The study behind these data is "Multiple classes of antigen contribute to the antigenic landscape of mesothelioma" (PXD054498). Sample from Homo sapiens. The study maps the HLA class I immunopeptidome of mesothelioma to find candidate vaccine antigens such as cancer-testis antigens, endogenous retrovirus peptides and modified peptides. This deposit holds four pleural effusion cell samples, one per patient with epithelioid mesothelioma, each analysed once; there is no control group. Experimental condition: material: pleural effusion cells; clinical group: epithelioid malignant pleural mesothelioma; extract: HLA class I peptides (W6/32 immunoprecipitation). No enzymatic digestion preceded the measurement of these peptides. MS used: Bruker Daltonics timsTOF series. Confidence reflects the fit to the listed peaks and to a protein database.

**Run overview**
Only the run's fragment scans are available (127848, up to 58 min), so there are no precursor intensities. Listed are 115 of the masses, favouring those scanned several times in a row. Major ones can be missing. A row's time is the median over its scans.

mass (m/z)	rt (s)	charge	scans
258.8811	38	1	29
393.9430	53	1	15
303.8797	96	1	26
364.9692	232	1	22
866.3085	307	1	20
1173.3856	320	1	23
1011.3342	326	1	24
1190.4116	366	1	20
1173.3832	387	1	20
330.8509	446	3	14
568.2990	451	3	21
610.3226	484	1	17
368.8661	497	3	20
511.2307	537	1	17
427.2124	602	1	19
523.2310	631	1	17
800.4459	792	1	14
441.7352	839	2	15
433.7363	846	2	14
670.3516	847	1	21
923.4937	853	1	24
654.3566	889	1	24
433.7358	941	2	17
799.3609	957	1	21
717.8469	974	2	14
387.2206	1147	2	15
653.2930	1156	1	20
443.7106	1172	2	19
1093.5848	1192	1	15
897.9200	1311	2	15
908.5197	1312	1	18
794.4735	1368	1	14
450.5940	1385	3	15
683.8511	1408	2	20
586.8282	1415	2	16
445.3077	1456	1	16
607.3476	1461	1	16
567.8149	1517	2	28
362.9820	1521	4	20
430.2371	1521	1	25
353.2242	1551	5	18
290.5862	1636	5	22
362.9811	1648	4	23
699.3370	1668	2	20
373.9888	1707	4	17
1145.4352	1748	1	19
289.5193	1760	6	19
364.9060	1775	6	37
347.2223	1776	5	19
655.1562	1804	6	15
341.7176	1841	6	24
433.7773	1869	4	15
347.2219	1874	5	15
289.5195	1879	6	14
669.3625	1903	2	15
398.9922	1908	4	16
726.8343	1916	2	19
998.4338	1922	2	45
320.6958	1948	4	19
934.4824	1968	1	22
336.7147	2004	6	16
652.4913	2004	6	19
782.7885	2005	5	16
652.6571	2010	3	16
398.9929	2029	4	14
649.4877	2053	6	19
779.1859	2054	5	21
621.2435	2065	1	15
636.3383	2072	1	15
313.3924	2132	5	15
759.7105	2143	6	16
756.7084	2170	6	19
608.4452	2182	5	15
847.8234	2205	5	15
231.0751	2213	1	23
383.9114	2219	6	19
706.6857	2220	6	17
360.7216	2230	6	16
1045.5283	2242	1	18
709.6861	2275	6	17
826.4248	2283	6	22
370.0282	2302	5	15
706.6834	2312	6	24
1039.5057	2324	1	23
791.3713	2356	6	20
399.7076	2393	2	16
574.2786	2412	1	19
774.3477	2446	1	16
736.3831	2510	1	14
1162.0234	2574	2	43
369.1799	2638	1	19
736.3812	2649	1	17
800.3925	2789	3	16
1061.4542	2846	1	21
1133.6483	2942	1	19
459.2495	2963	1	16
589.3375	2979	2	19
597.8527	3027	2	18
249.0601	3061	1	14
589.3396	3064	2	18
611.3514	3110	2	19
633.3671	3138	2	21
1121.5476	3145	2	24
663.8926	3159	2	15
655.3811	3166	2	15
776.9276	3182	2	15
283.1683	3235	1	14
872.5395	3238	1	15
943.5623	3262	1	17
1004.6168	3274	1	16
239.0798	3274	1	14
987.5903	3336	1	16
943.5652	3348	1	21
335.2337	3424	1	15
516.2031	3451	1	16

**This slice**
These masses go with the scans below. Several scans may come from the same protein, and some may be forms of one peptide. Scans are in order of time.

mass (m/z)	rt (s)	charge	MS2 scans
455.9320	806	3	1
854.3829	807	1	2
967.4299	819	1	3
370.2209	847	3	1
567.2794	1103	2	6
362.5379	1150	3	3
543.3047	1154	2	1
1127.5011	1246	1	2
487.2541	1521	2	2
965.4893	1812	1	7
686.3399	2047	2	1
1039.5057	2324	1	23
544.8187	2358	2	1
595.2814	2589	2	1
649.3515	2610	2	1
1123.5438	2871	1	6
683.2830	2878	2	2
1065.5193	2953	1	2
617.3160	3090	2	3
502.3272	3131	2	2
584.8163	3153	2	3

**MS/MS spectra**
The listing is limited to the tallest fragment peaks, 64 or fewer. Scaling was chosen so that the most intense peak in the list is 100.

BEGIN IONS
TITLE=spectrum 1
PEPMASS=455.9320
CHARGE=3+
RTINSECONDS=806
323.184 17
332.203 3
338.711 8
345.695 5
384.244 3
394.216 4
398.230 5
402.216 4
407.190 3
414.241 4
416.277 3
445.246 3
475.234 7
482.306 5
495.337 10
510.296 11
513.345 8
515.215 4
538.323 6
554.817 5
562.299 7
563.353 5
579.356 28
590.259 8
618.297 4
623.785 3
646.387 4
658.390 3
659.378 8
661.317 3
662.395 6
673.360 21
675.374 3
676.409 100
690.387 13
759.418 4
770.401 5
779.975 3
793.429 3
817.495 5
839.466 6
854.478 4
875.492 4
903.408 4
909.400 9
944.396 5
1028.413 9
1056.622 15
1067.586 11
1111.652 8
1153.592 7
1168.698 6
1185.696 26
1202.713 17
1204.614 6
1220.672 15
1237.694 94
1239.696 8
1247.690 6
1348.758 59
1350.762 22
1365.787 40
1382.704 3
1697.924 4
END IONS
Annotation:
y4 579.356
y5 +P 676.409
y5(2+) 338.711
y6 +Y 839.466
y9 +ERL 1237.694
b3 +KER 414.241
b5 +LY 690.387
b5(2+) 345.695
b6(2+) +P 394.216
b8 +LR 1056.622
y5-NH3 659.378
y9-NH3 1220.672
b4-NH3 510.296
b5-NH3 673.360
b6-NH3 770.401
a5 662.395
p 1365.787
int PLRK 495.337
int ERLY 562.299
Match: KERLYPLRKY
Confidence: 99%
Other candidates: -
From: Large ribosomal subunit protein uL29 (RPL35, P42766)

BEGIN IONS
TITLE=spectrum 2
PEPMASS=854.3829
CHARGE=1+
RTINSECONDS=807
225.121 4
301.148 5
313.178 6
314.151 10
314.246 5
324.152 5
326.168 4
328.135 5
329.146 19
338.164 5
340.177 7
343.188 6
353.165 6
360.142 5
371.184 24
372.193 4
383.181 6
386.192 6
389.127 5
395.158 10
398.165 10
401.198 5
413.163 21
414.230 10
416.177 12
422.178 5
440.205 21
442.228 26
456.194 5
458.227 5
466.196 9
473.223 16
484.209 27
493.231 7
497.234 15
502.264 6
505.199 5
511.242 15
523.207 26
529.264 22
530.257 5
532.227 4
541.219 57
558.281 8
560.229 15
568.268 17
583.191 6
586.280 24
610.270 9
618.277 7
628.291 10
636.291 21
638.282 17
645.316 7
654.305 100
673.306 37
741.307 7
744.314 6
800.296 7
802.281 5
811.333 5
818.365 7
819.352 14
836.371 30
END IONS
Annotation:
y4 413.163
y5 +A 484.209
y6 +G 541.219
y7 +I 654.305
b4 371.184
b5 +A 442.228
b6 +S 529.264
b7 +G 586.280
b8 +S 673.306
y4-H2O 395.158
y5-H2O 466.196
y6-H2O 523.207
y7-H2O 636.291
b6-H2O 511.242
b7-H2O 568.268
a5 414.230
a7 558.281
a8 645.316
p-H2O 836.371
b4 M+1 372.193
Match: AEIGASGSY
Confidence: 99%
Other candidates: -
From: Atos homolog protein B (ATOSB, Q7L5A3)

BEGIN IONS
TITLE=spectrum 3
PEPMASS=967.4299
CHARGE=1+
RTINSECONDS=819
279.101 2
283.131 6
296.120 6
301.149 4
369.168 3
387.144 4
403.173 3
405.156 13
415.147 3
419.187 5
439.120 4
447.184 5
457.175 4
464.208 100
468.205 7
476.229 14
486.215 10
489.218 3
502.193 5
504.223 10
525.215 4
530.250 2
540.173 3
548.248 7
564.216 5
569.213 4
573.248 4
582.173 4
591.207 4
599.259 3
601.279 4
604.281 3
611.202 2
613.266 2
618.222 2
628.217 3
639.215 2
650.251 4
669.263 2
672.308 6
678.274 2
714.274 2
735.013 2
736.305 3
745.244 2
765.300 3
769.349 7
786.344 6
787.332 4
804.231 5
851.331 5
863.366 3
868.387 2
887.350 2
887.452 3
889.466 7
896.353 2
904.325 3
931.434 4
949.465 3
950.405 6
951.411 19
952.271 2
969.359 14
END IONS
Annotation:
y2 +NY 296.120
y4 +PA 464.208
b4 405.156
b5 +V 504.223
b6 +P 601.279
b7 +A 672.308
y4-NH3 447.184
b4-H2O 387.144
b5-H2O 486.215
a5 476.229
p-NH3 950.405
int PAN 283.131
int TSDV 403.173
Match: TTSDVPANY
Confidence: 99%
Other candidates: -
From: TBC1 domain family member 22B (TBC1D22B, Q9NU19)

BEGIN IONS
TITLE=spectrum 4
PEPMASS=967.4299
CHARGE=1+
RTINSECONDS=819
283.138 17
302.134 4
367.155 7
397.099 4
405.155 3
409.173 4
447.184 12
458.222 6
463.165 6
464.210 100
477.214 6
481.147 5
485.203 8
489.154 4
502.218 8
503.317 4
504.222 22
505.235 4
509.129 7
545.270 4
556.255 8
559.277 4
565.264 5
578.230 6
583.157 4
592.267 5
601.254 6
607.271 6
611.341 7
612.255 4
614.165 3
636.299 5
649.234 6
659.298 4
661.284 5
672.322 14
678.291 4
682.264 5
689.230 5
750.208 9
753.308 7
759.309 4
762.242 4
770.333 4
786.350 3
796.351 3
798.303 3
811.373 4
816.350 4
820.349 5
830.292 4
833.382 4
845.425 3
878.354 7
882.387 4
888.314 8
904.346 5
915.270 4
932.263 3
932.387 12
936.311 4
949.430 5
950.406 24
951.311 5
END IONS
The same precursor as scan 3 and at about the same time. The peaks in common include that scan's b4, b5 and y4.
Annotation:
y3 +ANY 367.155
y4 +P 464.210
b4 405.155
b5 +V 504.222
b8 +PAN 786.350
y4-NH3 447.184
int PAN 283.138
int SDV 302.134
Match: TTSDVPANY
Confidence: 99%
Other candidates: -
From: TBC1 domain family member 22B (TBC1D22B, Q9NU19)

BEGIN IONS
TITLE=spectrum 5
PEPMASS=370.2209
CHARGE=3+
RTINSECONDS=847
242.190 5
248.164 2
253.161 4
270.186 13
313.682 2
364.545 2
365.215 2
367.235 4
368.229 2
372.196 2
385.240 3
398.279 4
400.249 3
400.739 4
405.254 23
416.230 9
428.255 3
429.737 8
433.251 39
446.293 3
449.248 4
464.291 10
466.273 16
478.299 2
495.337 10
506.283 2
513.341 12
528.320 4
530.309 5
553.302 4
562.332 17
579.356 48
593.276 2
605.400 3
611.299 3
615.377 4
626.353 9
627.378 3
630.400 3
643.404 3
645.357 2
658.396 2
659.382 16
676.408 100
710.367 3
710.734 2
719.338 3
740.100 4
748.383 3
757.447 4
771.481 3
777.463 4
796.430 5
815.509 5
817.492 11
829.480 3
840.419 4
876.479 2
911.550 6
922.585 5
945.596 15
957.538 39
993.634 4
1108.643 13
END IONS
Compared with scan 1, the neutral mass is about 257.13 Da lighter. Recurring here: scan 1's y4 and y5. Shifted by that mass: that scan's b5 to 433.251 (b3 here).
Annotation:
y3 +RKY 466.273
y4 +L 579.356
y5 +P 676.408
b2 +RL 270.186
b3 +Y 433.251
b4 +P 530.309
b5 +L 643.404
b6(2+) +R 400.249
b7(2+) +K 464.291
y3-NH3 449.248
y4-NH3 562.332
y5-NH3 659.382
b2-NH3 253.161
b3-NH3 416.230
b5-NH3 626.353
b5-NH3(2+) 313.682
a2 242.190
a3 405.254
p-NH3(3+) 364.545
p 1108.643
int LRK 398.279
int PLRK 495.337
Match: RLYPLRKY
Confidence: 99%
Other candidates: -
From: Large ribosomal subunit protein uL29 (RPL35, P42766)

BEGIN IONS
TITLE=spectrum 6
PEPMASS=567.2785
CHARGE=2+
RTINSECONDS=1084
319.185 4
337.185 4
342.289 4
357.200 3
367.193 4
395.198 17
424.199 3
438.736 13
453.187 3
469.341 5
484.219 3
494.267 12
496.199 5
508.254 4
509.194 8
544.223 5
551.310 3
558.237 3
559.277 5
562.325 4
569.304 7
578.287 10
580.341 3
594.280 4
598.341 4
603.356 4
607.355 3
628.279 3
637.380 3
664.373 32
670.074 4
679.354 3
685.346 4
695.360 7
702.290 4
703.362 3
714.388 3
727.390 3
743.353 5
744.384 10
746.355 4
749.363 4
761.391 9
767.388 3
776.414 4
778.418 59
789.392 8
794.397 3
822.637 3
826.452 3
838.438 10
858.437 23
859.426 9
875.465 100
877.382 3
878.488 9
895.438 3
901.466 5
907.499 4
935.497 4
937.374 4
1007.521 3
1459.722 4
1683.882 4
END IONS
Annotation:
y3 +RGY 395.198
y4 +V 494.267
y5 +L 607.355
y6 +G 664.373
y7 +N 778.418
y8 +P 875.465
b8 895.438
y7-NH3 761.391
y8-NH3 858.437
b5-H2O 509.194
int PNGLVR 637.380
y8-NH3 M+1 859.426
Match: EEPNGLVRGY
Confidence: 99%
Other candidates: -
From: Receptor-type tyrosine-protein phosphatase F (PTPRF, P10586)

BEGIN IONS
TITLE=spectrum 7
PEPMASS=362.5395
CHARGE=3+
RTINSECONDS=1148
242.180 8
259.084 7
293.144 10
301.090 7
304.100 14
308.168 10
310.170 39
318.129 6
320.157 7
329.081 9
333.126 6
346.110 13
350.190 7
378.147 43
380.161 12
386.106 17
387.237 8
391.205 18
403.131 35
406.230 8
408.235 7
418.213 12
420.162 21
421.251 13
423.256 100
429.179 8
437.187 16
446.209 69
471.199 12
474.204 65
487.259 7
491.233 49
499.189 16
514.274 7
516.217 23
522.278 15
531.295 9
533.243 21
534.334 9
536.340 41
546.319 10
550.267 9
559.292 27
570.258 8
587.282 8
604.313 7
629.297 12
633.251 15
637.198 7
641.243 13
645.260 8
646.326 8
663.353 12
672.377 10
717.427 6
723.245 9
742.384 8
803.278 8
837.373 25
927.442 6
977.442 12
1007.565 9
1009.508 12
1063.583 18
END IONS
Annotation:
y2 +KY 310.170
y3 +L 423.256
y4 +I 536.340
b3 +NQH 380.161
b4 +G 437.187
b5 +I 550.267
b6 +I 663.353
y2-NH3 293.144
y3-NH3 406.230
b4-NH3 420.162
b5-NH3 533.243
b6-NH3 646.326
a5 522.278
int HGI 308.168
int HGII 421.251
Match: NQHGIILKY
Confidence: 99%
Other candidates: -
From: ADP-ribosylation factor-like protein 6-interacting protein 1 (ARL6IP1, Q15041)

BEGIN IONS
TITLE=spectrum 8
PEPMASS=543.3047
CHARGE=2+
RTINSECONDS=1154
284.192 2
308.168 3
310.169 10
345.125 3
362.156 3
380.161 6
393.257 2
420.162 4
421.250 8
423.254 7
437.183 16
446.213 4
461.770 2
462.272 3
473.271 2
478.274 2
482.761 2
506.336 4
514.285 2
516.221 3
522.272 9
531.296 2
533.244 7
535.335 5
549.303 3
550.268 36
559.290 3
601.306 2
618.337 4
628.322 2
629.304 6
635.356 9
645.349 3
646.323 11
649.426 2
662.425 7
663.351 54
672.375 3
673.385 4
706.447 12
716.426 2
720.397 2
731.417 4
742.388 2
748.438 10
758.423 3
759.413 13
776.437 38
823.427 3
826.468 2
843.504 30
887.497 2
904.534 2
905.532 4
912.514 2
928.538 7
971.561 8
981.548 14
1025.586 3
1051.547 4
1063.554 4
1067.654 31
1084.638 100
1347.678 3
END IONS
Same neutral mass as scan 7, in a different charge state and at about the same time. Recurring here: scan 7's b3, b4, b5, b6, y2 and y3.
Annotation:
y2 +KY 310.169
y3 +L 423.254
y5 +II 649.426
y6 +G 706.447
y7 +H 843.504
y8 +Q 971.561
b3 +NQH 380.161
b4 +G 437.183
b5 +I 550.268
b6 +I 663.351
b7 +L 776.437
b8 +K 904.534
y7-NH3 826.468
b3-H2O 362.156
b4-NH3 420.162
b5-NH3 533.244
b6-H2O 645.349
b6-NH3 646.323
b7-H2O 758.423
b7-NH3 759.413
b8-NH3 887.497
a5 522.272
a6 635.356
a7 748.438
int GII 284.192
int HGI 308.168
int HGII 421.250
Match: NQHGIILKY
Confidence: 99%
Other candidates: -
From: ADP-ribosylation factor-like protein 6-interacting protein 1 (ARL6IP1, Q15041)

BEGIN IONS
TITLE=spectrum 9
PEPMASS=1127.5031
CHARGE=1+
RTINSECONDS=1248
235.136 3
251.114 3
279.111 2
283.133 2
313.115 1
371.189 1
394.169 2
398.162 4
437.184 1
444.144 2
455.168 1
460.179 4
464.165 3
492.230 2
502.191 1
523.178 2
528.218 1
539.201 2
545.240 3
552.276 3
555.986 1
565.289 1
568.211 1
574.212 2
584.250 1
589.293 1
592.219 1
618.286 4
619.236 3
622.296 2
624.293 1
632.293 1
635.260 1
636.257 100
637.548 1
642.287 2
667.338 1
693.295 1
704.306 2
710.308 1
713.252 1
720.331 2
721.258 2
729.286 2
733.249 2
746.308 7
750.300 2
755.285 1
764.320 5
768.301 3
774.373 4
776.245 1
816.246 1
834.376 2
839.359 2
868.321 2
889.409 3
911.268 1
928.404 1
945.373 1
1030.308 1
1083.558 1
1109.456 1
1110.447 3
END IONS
Annotation:
y5 539.201
y6 +P 636.257
y7 +Q 764.320
b4 492.230
b5 +P 589.293
b7 +GQ 774.373
b8 +D 889.409
y6-NH3 619.236
y7-H2O 746.308
b9-H2O 928.404
p-H2O 1109.456
p-NH3 1110.447
int QPG 283.133
int PGQD 398.162
Match: SYLQPGQDGY
Confidence: 99%
Other candidates: -
From: RNA-binding protein 5 (RBM5, P52756)

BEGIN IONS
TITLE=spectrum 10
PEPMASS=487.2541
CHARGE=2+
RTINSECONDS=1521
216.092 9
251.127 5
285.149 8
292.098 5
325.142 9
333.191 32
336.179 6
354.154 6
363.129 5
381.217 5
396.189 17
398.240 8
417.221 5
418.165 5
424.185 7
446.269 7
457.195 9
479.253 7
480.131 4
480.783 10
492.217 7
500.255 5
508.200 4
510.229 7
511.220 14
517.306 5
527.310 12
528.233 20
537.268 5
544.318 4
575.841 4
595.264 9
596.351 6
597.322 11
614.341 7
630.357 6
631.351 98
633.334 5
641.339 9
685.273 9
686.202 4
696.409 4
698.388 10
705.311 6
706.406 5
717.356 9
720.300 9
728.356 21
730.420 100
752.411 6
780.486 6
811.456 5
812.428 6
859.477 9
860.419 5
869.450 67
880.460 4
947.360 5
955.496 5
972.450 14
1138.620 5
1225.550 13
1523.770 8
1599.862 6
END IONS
Annotation:
y2 +KW 333.191
y3 +I 446.269
y4 +A 517.306
y5 +N 631.351
y6 +V 730.420
y7 +E 859.477
b4 457.195
b5 +A 528.233
b6 +I 641.339
y5-NH3 614.341
b3-H2O 325.142
b5-H2O 510.229
b5-NH3 511.220
b7-NH3 752.411
a2 216.092
int VNA 285.149
int VNAI 398.240
Match: NEVNAIKW
Confidence: 99%
Other candidates: -
From: F-box-like/WD repeat-containing protein TBL1Y (TBL1Y, Q9BQ87) (or a close relative)

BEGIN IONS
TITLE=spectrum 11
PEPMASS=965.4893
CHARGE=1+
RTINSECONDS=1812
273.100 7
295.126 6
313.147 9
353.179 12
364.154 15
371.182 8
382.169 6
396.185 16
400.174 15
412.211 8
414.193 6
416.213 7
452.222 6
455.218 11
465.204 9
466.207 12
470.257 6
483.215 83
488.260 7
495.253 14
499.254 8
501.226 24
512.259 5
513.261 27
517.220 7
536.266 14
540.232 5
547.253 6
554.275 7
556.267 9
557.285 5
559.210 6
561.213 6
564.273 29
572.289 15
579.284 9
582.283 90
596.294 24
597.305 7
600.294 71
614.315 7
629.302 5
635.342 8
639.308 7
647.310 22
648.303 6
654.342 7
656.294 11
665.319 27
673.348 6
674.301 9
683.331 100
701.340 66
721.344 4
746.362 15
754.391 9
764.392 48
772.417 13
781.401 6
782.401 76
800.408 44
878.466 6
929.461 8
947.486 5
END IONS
Annotation:
y7 781.401
b3 +SPQ 313.147
b5 +ST 501.226
b6 +V 600.294
b7 +T 701.340
b8 +V 800.408
b4-H2O 382.169
b5-H2O 483.215
b6-H2O 582.283
b7-H2O 683.331
b8-H2O 782.401
a7 673.348
a8 772.417
int PQST 414.193
int QSTV 416.213
int PQSTV 513.261
int PQSTVT 614.315
Match: SPQSTVTVF
Confidence: 99%
Other candidates: -
From: Hypoxia-inducible factor 1-alpha (HIF1A, Q16665)

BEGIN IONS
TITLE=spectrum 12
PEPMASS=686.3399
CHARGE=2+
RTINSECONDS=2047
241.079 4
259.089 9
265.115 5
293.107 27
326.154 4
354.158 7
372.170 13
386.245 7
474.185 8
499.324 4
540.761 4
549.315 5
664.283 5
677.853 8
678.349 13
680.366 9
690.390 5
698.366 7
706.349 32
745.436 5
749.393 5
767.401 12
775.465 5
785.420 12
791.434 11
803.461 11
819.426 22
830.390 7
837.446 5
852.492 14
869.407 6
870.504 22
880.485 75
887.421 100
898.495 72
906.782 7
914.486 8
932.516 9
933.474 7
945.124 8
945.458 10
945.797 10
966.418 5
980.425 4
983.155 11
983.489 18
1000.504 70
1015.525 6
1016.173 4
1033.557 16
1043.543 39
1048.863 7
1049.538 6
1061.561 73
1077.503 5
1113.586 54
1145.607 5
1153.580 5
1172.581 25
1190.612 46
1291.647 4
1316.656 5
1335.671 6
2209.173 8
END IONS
Annotation:
y3 +YEY 474.185
y6 +RSI 830.390
y7 +G 887.421
y8 +L 1000.504
y9 +L 1113.586
b2 +EE 259.089
b3 +L 372.170
b6 +LGR 698.366
b7 +S 785.420
b8 +I 898.495
b9 +Y 1061.561
b10 +E 1190.612
y2-H2O 293.107
y7-H2O 869.407
y8-NH3 983.489
b2-H2O 241.079
b3-H2O 354.158
b6-H2O 680.366
b7-H2O 767.401
b8-H2O 880.485
b9-H2O 1043.543
b10-H2O 1172.581
a8 870.504
a9 1033.557
Match: EELLGRSIYEY
Confidence: 99%
Other candidates: -
From: Hypoxia-inducible factor 1-alpha (HIF1A, Q16665)

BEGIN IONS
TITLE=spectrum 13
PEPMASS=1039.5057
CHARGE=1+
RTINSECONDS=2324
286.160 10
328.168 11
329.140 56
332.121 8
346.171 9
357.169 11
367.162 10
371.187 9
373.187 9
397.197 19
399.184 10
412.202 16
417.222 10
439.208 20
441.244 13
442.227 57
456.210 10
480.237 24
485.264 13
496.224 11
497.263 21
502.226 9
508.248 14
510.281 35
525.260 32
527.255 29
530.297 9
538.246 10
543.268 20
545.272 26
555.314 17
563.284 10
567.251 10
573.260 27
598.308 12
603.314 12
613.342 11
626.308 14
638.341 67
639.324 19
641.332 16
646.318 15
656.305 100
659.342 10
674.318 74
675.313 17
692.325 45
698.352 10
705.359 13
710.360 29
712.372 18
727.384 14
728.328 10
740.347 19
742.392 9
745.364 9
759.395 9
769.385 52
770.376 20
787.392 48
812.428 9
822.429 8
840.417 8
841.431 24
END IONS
Annotation:
y5 598.308
b3 +AEQ 329.140
b4 +L 442.227
b5 +M 573.260
b6 +T 674.318
b7 +L 787.392
y7-NH3 822.429
b6-H2O 656.305
b7-H2O 769.385
b7-NH3 770.376
b8-H2O 840.417
b8-NH3 841.431
a5 545.272
a6 646.318
a7 759.395
int LMT-H2O 328.168
int LMT 346.171
int EQL 371.187
int QLM 373.187
int EQLM 502.226
b6 M+1 675.313
Match: AEQLMTLAY
Confidence: 99%
Other candidates: -
From: Voltage-gated potassium channel subunit beta-2 (KCNAB2, Q13303)

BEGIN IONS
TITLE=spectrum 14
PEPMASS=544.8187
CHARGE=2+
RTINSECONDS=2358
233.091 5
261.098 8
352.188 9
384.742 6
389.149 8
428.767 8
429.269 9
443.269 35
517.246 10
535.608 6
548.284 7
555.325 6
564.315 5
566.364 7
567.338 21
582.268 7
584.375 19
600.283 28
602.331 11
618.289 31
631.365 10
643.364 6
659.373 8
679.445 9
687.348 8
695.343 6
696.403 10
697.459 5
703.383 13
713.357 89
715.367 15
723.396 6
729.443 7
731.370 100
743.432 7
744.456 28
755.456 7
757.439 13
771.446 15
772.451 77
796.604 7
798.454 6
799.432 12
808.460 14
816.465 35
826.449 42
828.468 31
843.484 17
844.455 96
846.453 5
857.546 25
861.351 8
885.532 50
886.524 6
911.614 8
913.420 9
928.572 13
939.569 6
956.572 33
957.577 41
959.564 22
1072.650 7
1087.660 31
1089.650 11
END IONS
Annotation:
b2 +ME 261.098
b3 +Q 389.149
b4 +K 517.246
b5 +T 618.289
b6 +I 731.370
b7 +I 844.455
b8 +L 957.577
b5-H2O 600.283
b6-H2O 713.357
b7-H2O 826.449
a2 233.091
a6 703.383
a7 816.465
Match: MEQKTIILI
Confidence: 99%
Other candidates: -
From: Hypoxia-inducible factor 1-alpha (HIF1A, Q16665)

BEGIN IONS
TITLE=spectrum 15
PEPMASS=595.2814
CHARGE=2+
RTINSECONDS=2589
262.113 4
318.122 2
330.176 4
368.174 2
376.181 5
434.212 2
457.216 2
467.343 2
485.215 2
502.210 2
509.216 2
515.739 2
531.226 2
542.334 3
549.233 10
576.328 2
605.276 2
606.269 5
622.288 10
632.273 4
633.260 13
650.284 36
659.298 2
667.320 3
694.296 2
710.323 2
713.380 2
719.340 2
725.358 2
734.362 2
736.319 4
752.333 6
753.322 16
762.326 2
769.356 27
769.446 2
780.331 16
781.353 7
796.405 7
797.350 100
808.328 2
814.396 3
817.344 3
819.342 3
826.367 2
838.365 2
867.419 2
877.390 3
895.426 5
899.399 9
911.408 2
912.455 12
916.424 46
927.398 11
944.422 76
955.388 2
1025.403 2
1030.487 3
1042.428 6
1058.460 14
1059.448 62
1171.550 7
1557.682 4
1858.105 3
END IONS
Annotation:
y7 912.455
b3 +NYR 434.212
b4 +D 549.233
b5 +T 650.284
b6 +F 797.350
b7 +F 944.422
b8 +N 1058.460
y3-NH3 376.181
y7-NH3 895.426
b4-H2O 531.226
b5-H2O 632.273
b5-NH3 633.260
b6-NH3 780.331
b7-NH3 927.398
a5 622.288
a6 769.356
a7 916.424
int FN 262.113
Match: NYRDTFFNL
Confidence: 99%
Other candidates: -
From: N-acetyllactosaminide beta-1,3-N-acetylglucosaminyltransferase 2 (B3GNT2, Q9NY97)

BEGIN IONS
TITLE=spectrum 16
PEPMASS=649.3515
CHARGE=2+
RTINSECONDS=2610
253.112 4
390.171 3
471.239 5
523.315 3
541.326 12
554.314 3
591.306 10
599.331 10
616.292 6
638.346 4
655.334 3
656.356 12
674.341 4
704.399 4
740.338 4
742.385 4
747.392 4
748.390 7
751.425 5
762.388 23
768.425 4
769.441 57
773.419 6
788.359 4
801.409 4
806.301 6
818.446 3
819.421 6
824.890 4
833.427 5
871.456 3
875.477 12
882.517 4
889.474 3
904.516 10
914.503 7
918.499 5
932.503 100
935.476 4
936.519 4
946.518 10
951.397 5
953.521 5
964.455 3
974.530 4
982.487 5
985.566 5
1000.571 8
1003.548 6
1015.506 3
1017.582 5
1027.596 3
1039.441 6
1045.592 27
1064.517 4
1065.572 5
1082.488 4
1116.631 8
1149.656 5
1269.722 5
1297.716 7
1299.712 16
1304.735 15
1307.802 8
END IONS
Annotation:
y2 +AY 253.112
b5 541.326
b6 +D 656.356
b7 +L 769.441
b8 +Y 932.503
b9 +L 1045.592
b9(2+) 523.315
b10 +A 1116.631
b6-H2O 638.346
b7-H2O 751.425
b8-H2O 914.503
b9-H2O 1027.596
a8 904.516
a9 1017.582
int ELDL 471.239
Match: AVKELDLYLAY
Confidence: 99%
Other candidates: -
From: Nuclear factor 1 C-type (NFIC, P08651)

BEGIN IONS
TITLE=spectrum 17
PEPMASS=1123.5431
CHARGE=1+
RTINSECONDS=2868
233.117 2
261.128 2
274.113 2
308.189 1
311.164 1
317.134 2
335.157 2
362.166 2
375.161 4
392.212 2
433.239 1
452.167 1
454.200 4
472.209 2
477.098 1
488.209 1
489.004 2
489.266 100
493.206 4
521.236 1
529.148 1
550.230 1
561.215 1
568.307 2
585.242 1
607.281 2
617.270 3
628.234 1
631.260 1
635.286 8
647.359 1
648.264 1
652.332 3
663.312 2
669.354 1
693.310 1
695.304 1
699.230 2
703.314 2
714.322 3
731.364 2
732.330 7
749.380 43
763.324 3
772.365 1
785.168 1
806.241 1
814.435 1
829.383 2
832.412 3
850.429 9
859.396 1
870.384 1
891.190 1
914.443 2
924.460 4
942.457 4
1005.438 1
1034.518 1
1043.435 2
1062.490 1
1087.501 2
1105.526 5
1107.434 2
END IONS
Annotation:
y3 +PLY 392.212
y4 +P 489.266
y5 +Y 652.332
y6 +P 749.380
y7 +T 850.429
b2 +SW 274.113
b3 +T 375.161
b4 +P 472.209
b5 +Y 635.286
b6 +P 732.330
b7 +P 829.383
b8 +L 942.457
y7-H2O 832.412
b4-H2O 454.200
b5-H2O 617.270
b6-H2O 714.322
b8-H2O 924.460
a5 607.281
p-H2O 1105.526
int PPL 308.189
int TPY 362.166
int PYPPL 568.307
Match: SWTPYPPLY
Confidence: 99%
Other candidates: -
From: Uncharacterized protein C15orf39 (C15orf39, Q6ZRI6)

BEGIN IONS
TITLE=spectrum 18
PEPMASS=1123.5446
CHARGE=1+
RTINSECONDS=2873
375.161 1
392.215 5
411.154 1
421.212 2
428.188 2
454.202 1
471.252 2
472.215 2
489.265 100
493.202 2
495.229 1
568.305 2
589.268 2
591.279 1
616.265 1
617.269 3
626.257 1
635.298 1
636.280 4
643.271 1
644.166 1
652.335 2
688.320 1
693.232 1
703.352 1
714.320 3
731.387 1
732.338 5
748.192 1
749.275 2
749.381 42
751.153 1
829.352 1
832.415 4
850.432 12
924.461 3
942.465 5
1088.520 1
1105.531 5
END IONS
The same precursor as scan 17 and at about the same time. The peaks in common include that scan's b4, b6, b8, y3, y4, y5, y6 and y7.
Annotation:
y3 +PLY 392.215
y4 +P 489.265
y5 +Y 652.335
y6 +P 749.381
y7 +T 850.432
b3 +SWT 375.161
b4 +P 472.215
b6 +YP 732.338
b8 +PL 942.465
y4-H2O 471.252
y7-H2O 832.415
b4-H2O 454.202
b5-H2O 617.269
b6-H2O 714.320
b8-H2O 924.461
p-H2O 1105.531
int PYPPL 568.305
Match: SWTPYPPLY
Confidence: 99%
Other candidates: -
From: Uncharacterized protein C15orf39 (C15orf39, Q6ZRI6)

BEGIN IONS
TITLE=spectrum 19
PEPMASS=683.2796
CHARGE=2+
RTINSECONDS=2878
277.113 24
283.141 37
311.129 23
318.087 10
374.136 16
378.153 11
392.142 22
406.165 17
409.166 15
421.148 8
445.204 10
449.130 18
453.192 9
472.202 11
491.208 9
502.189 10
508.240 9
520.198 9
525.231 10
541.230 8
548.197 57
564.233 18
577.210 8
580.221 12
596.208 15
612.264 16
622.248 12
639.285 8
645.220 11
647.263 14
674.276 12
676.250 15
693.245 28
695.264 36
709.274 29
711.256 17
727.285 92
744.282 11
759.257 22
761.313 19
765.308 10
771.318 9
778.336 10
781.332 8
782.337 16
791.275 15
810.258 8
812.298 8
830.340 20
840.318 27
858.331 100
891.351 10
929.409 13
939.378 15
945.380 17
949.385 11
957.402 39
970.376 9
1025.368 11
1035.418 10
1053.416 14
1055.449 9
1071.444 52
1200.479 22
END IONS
Annotation:
y3 +NEF 409.166
y4 +V 508.240
y5 +M 639.285
y9 1055.449
b4 525.231
b5 +S 612.264
b6 +D 727.285
b7 +M 858.331
b8 +V 957.402
b9 +N 1071.444
b10 +E 1200.479
y2-H2O 277.113
y3-NH3 392.142
y4-NH3 491.208
y5-NH3 622.248
b6-H2O 709.274
b7-H2O 840.318
b8-H2O 939.378
b9-H2O 1053.416
a2 283.141
a7 830.340
a8 929.409
p-H2O(2+) 674.276
int DSD 318.087
int DSDM 449.130
Match: FYVDSDMVNEF
Confidence: 99%
Other candidates: -
From: Hypoxia-inducible factor 1-alpha (HIF1A, Q16665)

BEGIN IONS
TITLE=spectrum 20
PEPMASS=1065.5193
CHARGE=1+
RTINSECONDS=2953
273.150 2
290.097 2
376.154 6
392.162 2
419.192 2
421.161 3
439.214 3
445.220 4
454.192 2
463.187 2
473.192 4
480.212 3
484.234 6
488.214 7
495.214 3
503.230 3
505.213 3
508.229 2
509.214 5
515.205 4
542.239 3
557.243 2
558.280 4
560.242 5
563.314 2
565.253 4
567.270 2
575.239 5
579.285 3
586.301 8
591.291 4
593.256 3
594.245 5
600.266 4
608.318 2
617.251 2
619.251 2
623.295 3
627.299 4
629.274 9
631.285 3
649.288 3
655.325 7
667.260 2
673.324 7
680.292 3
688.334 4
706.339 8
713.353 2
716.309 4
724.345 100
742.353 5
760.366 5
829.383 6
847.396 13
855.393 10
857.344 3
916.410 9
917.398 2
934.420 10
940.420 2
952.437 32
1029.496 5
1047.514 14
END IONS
Annotation:
y5 480.212
y6 +F 627.299
y7 +P 724.345
y8 +M 855.393
y9 +P 952.437
b5 586.301
b6 +S 673.324
b7 +S 760.366
b8 +S 847.396
b9 +S 934.420
y7-H2O 706.339
b6-H2O 655.325
b7-H2O 742.353
b8-H2O 829.383
b9-H2O 916.410
p-H2O 1047.514
int PFSS 419.192
int PMPFS 560.242
int PFSSSS 593.256
b9-H2O M+1 917.398
Match: IPMPFSSSSL
Confidence: 99%
Other candidates: -
From: MHC class II transactivator (CIITA, P33076)

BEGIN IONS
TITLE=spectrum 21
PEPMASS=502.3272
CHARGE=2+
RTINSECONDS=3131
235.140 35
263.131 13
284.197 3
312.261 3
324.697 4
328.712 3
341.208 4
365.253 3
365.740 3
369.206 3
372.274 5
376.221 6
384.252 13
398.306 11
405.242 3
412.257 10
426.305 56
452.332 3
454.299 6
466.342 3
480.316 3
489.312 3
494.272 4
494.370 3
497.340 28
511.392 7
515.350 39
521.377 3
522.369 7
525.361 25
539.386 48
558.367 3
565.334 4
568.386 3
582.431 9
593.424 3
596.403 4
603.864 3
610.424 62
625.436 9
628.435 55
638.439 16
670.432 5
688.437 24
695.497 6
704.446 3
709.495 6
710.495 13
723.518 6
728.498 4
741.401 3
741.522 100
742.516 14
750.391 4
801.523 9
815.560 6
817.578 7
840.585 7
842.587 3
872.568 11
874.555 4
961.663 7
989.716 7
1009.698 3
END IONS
Annotation:
y5 515.350
y6 +L 628.435
y7 +L 741.522
y8 +V 840.585
b2 +YV 263.131
b3 +L 376.221
b4 +L 489.312
b6 +KA 688.437
b7 +L 801.523
b8 +A 872.568
b6-H2O 670.432
a2 235.140
int LLKA 426.305
y7 M+1 742.516
Match: YVLLKALAL
Confidence: 99%
Other candidates: -
From: Steroid hormone receptor ERR1 (ESRRA, P11474)

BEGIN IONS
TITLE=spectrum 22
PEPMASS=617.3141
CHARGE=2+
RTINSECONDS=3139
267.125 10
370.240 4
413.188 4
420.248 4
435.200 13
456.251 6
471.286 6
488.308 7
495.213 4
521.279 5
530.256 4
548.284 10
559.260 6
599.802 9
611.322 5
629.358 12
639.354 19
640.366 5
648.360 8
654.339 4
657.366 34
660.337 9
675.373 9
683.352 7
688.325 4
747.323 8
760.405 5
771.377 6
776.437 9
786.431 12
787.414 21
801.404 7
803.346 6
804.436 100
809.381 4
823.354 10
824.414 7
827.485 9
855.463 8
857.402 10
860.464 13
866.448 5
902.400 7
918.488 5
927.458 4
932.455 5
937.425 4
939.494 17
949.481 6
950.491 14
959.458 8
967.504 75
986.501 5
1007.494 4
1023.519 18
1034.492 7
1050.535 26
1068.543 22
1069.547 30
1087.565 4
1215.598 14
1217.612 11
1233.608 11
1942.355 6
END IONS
Annotation:
y2 +TF 267.125
b3 +KQL 370.240
b4 +T 471.286
b5 +W 657.366
b6 +F 804.436
b7 +Y 967.504
b8 +T 1068.543
y4-H2O 559.260
y7-H2O 959.458
b5-H2O 639.354
b6-H2O 786.431
b6-NH3 787.414
b7-H2O 949.481
b7-NH3 950.491
b8-H2O 1050.535
a6 776.437
a7 939.494
p 1233.608
int TWF 435.200
int LTWF 548.284
b5-H2O M+1 640.366
Match: KQLTWFYTF
Confidence: 99%
Other candidates: -
From: CD48 antigen (CD48, P09326)

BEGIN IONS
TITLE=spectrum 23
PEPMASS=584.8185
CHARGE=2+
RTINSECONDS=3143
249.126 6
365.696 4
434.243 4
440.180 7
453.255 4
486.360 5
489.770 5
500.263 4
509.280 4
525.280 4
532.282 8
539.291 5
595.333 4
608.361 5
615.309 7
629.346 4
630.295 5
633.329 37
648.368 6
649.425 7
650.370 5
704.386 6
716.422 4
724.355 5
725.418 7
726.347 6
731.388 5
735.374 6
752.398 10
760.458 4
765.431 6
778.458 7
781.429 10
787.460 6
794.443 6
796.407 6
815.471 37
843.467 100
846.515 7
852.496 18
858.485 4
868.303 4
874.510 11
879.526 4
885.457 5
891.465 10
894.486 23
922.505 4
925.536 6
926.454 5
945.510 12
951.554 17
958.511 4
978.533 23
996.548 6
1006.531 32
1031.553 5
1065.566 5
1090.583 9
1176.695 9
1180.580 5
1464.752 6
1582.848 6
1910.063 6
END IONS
Annotation:
y4 486.360
y5 +Y 649.425
y6 +E 778.458
y7 +F 925.536
y6-H2O 760.458
Match: NEFEYLKLL
Confidence: 85%
Other candidates: -
From: RAC-alpha serine/threonine-protein kinase (AKT1, P31749)

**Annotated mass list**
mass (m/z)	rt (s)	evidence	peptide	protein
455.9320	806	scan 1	KERLYPLRKY	RPL35
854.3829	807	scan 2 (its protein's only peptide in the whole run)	AEIGASGSY	ATOSB (rests on one peptide)
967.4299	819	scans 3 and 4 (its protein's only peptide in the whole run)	TTSDVPANY	TBC1D22B (rests on one peptide)
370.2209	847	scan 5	RLYPLRKY	RPL35
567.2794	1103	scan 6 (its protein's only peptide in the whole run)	EEPNGLVRGY	PTPRF (rests on one peptide)
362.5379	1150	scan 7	NQHGIILKY	ARL6IP1
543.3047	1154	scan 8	NQHGIILKY	ARL6IP1
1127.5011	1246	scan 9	SYLQPGQDGY	RBM5
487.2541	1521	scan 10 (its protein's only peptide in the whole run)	NEVNAIKW	TBL1Y (or a close relative) (rests on one peptide)
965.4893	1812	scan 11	SPQSTVTVF	HIF1A
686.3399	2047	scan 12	EELLGRSIYEY	HIF1A
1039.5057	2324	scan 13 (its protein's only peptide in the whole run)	AEQLMTLAY	KCNAB2 (rests on one peptide)
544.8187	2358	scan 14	MEQKTIILI	HIF1A
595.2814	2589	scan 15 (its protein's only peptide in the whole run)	NYRDTFFNL	B3GNT2 (rests on one peptide)
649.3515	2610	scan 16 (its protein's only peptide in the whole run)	AVKELDLYLAY	NFIC (rests on one peptide)
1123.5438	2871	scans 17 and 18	SWTPYPPLY	C15orf39
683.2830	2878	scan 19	FYVDSDMVNEF	HIF1A
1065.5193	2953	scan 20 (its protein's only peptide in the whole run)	IPMPFSSSSL	CIITA (rests on one peptide)
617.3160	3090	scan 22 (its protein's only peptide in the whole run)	KQLTWFYTF	CD48 (rests on one peptide)
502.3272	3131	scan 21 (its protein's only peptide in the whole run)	YVLLKALAL	ESRRA (rests on one peptide)
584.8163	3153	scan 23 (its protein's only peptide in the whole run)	NEFEYLKLL	AKT1 (rests on one peptide)

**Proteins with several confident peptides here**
- Scans 1 and 5: 2 peptides of Large ribosomal subunit protein uL29 (RPL35, P42766). These scans cover residues 110-119 of its 123 residues.
- Scans 11, 12, 14 and 19: 4 peptides of Hypoxia-inducible factor 1-alpha (HIF1A, Q16665). These scans cover residues 268-278, 521-531, 594-602 and 766-774 of its 826 residues.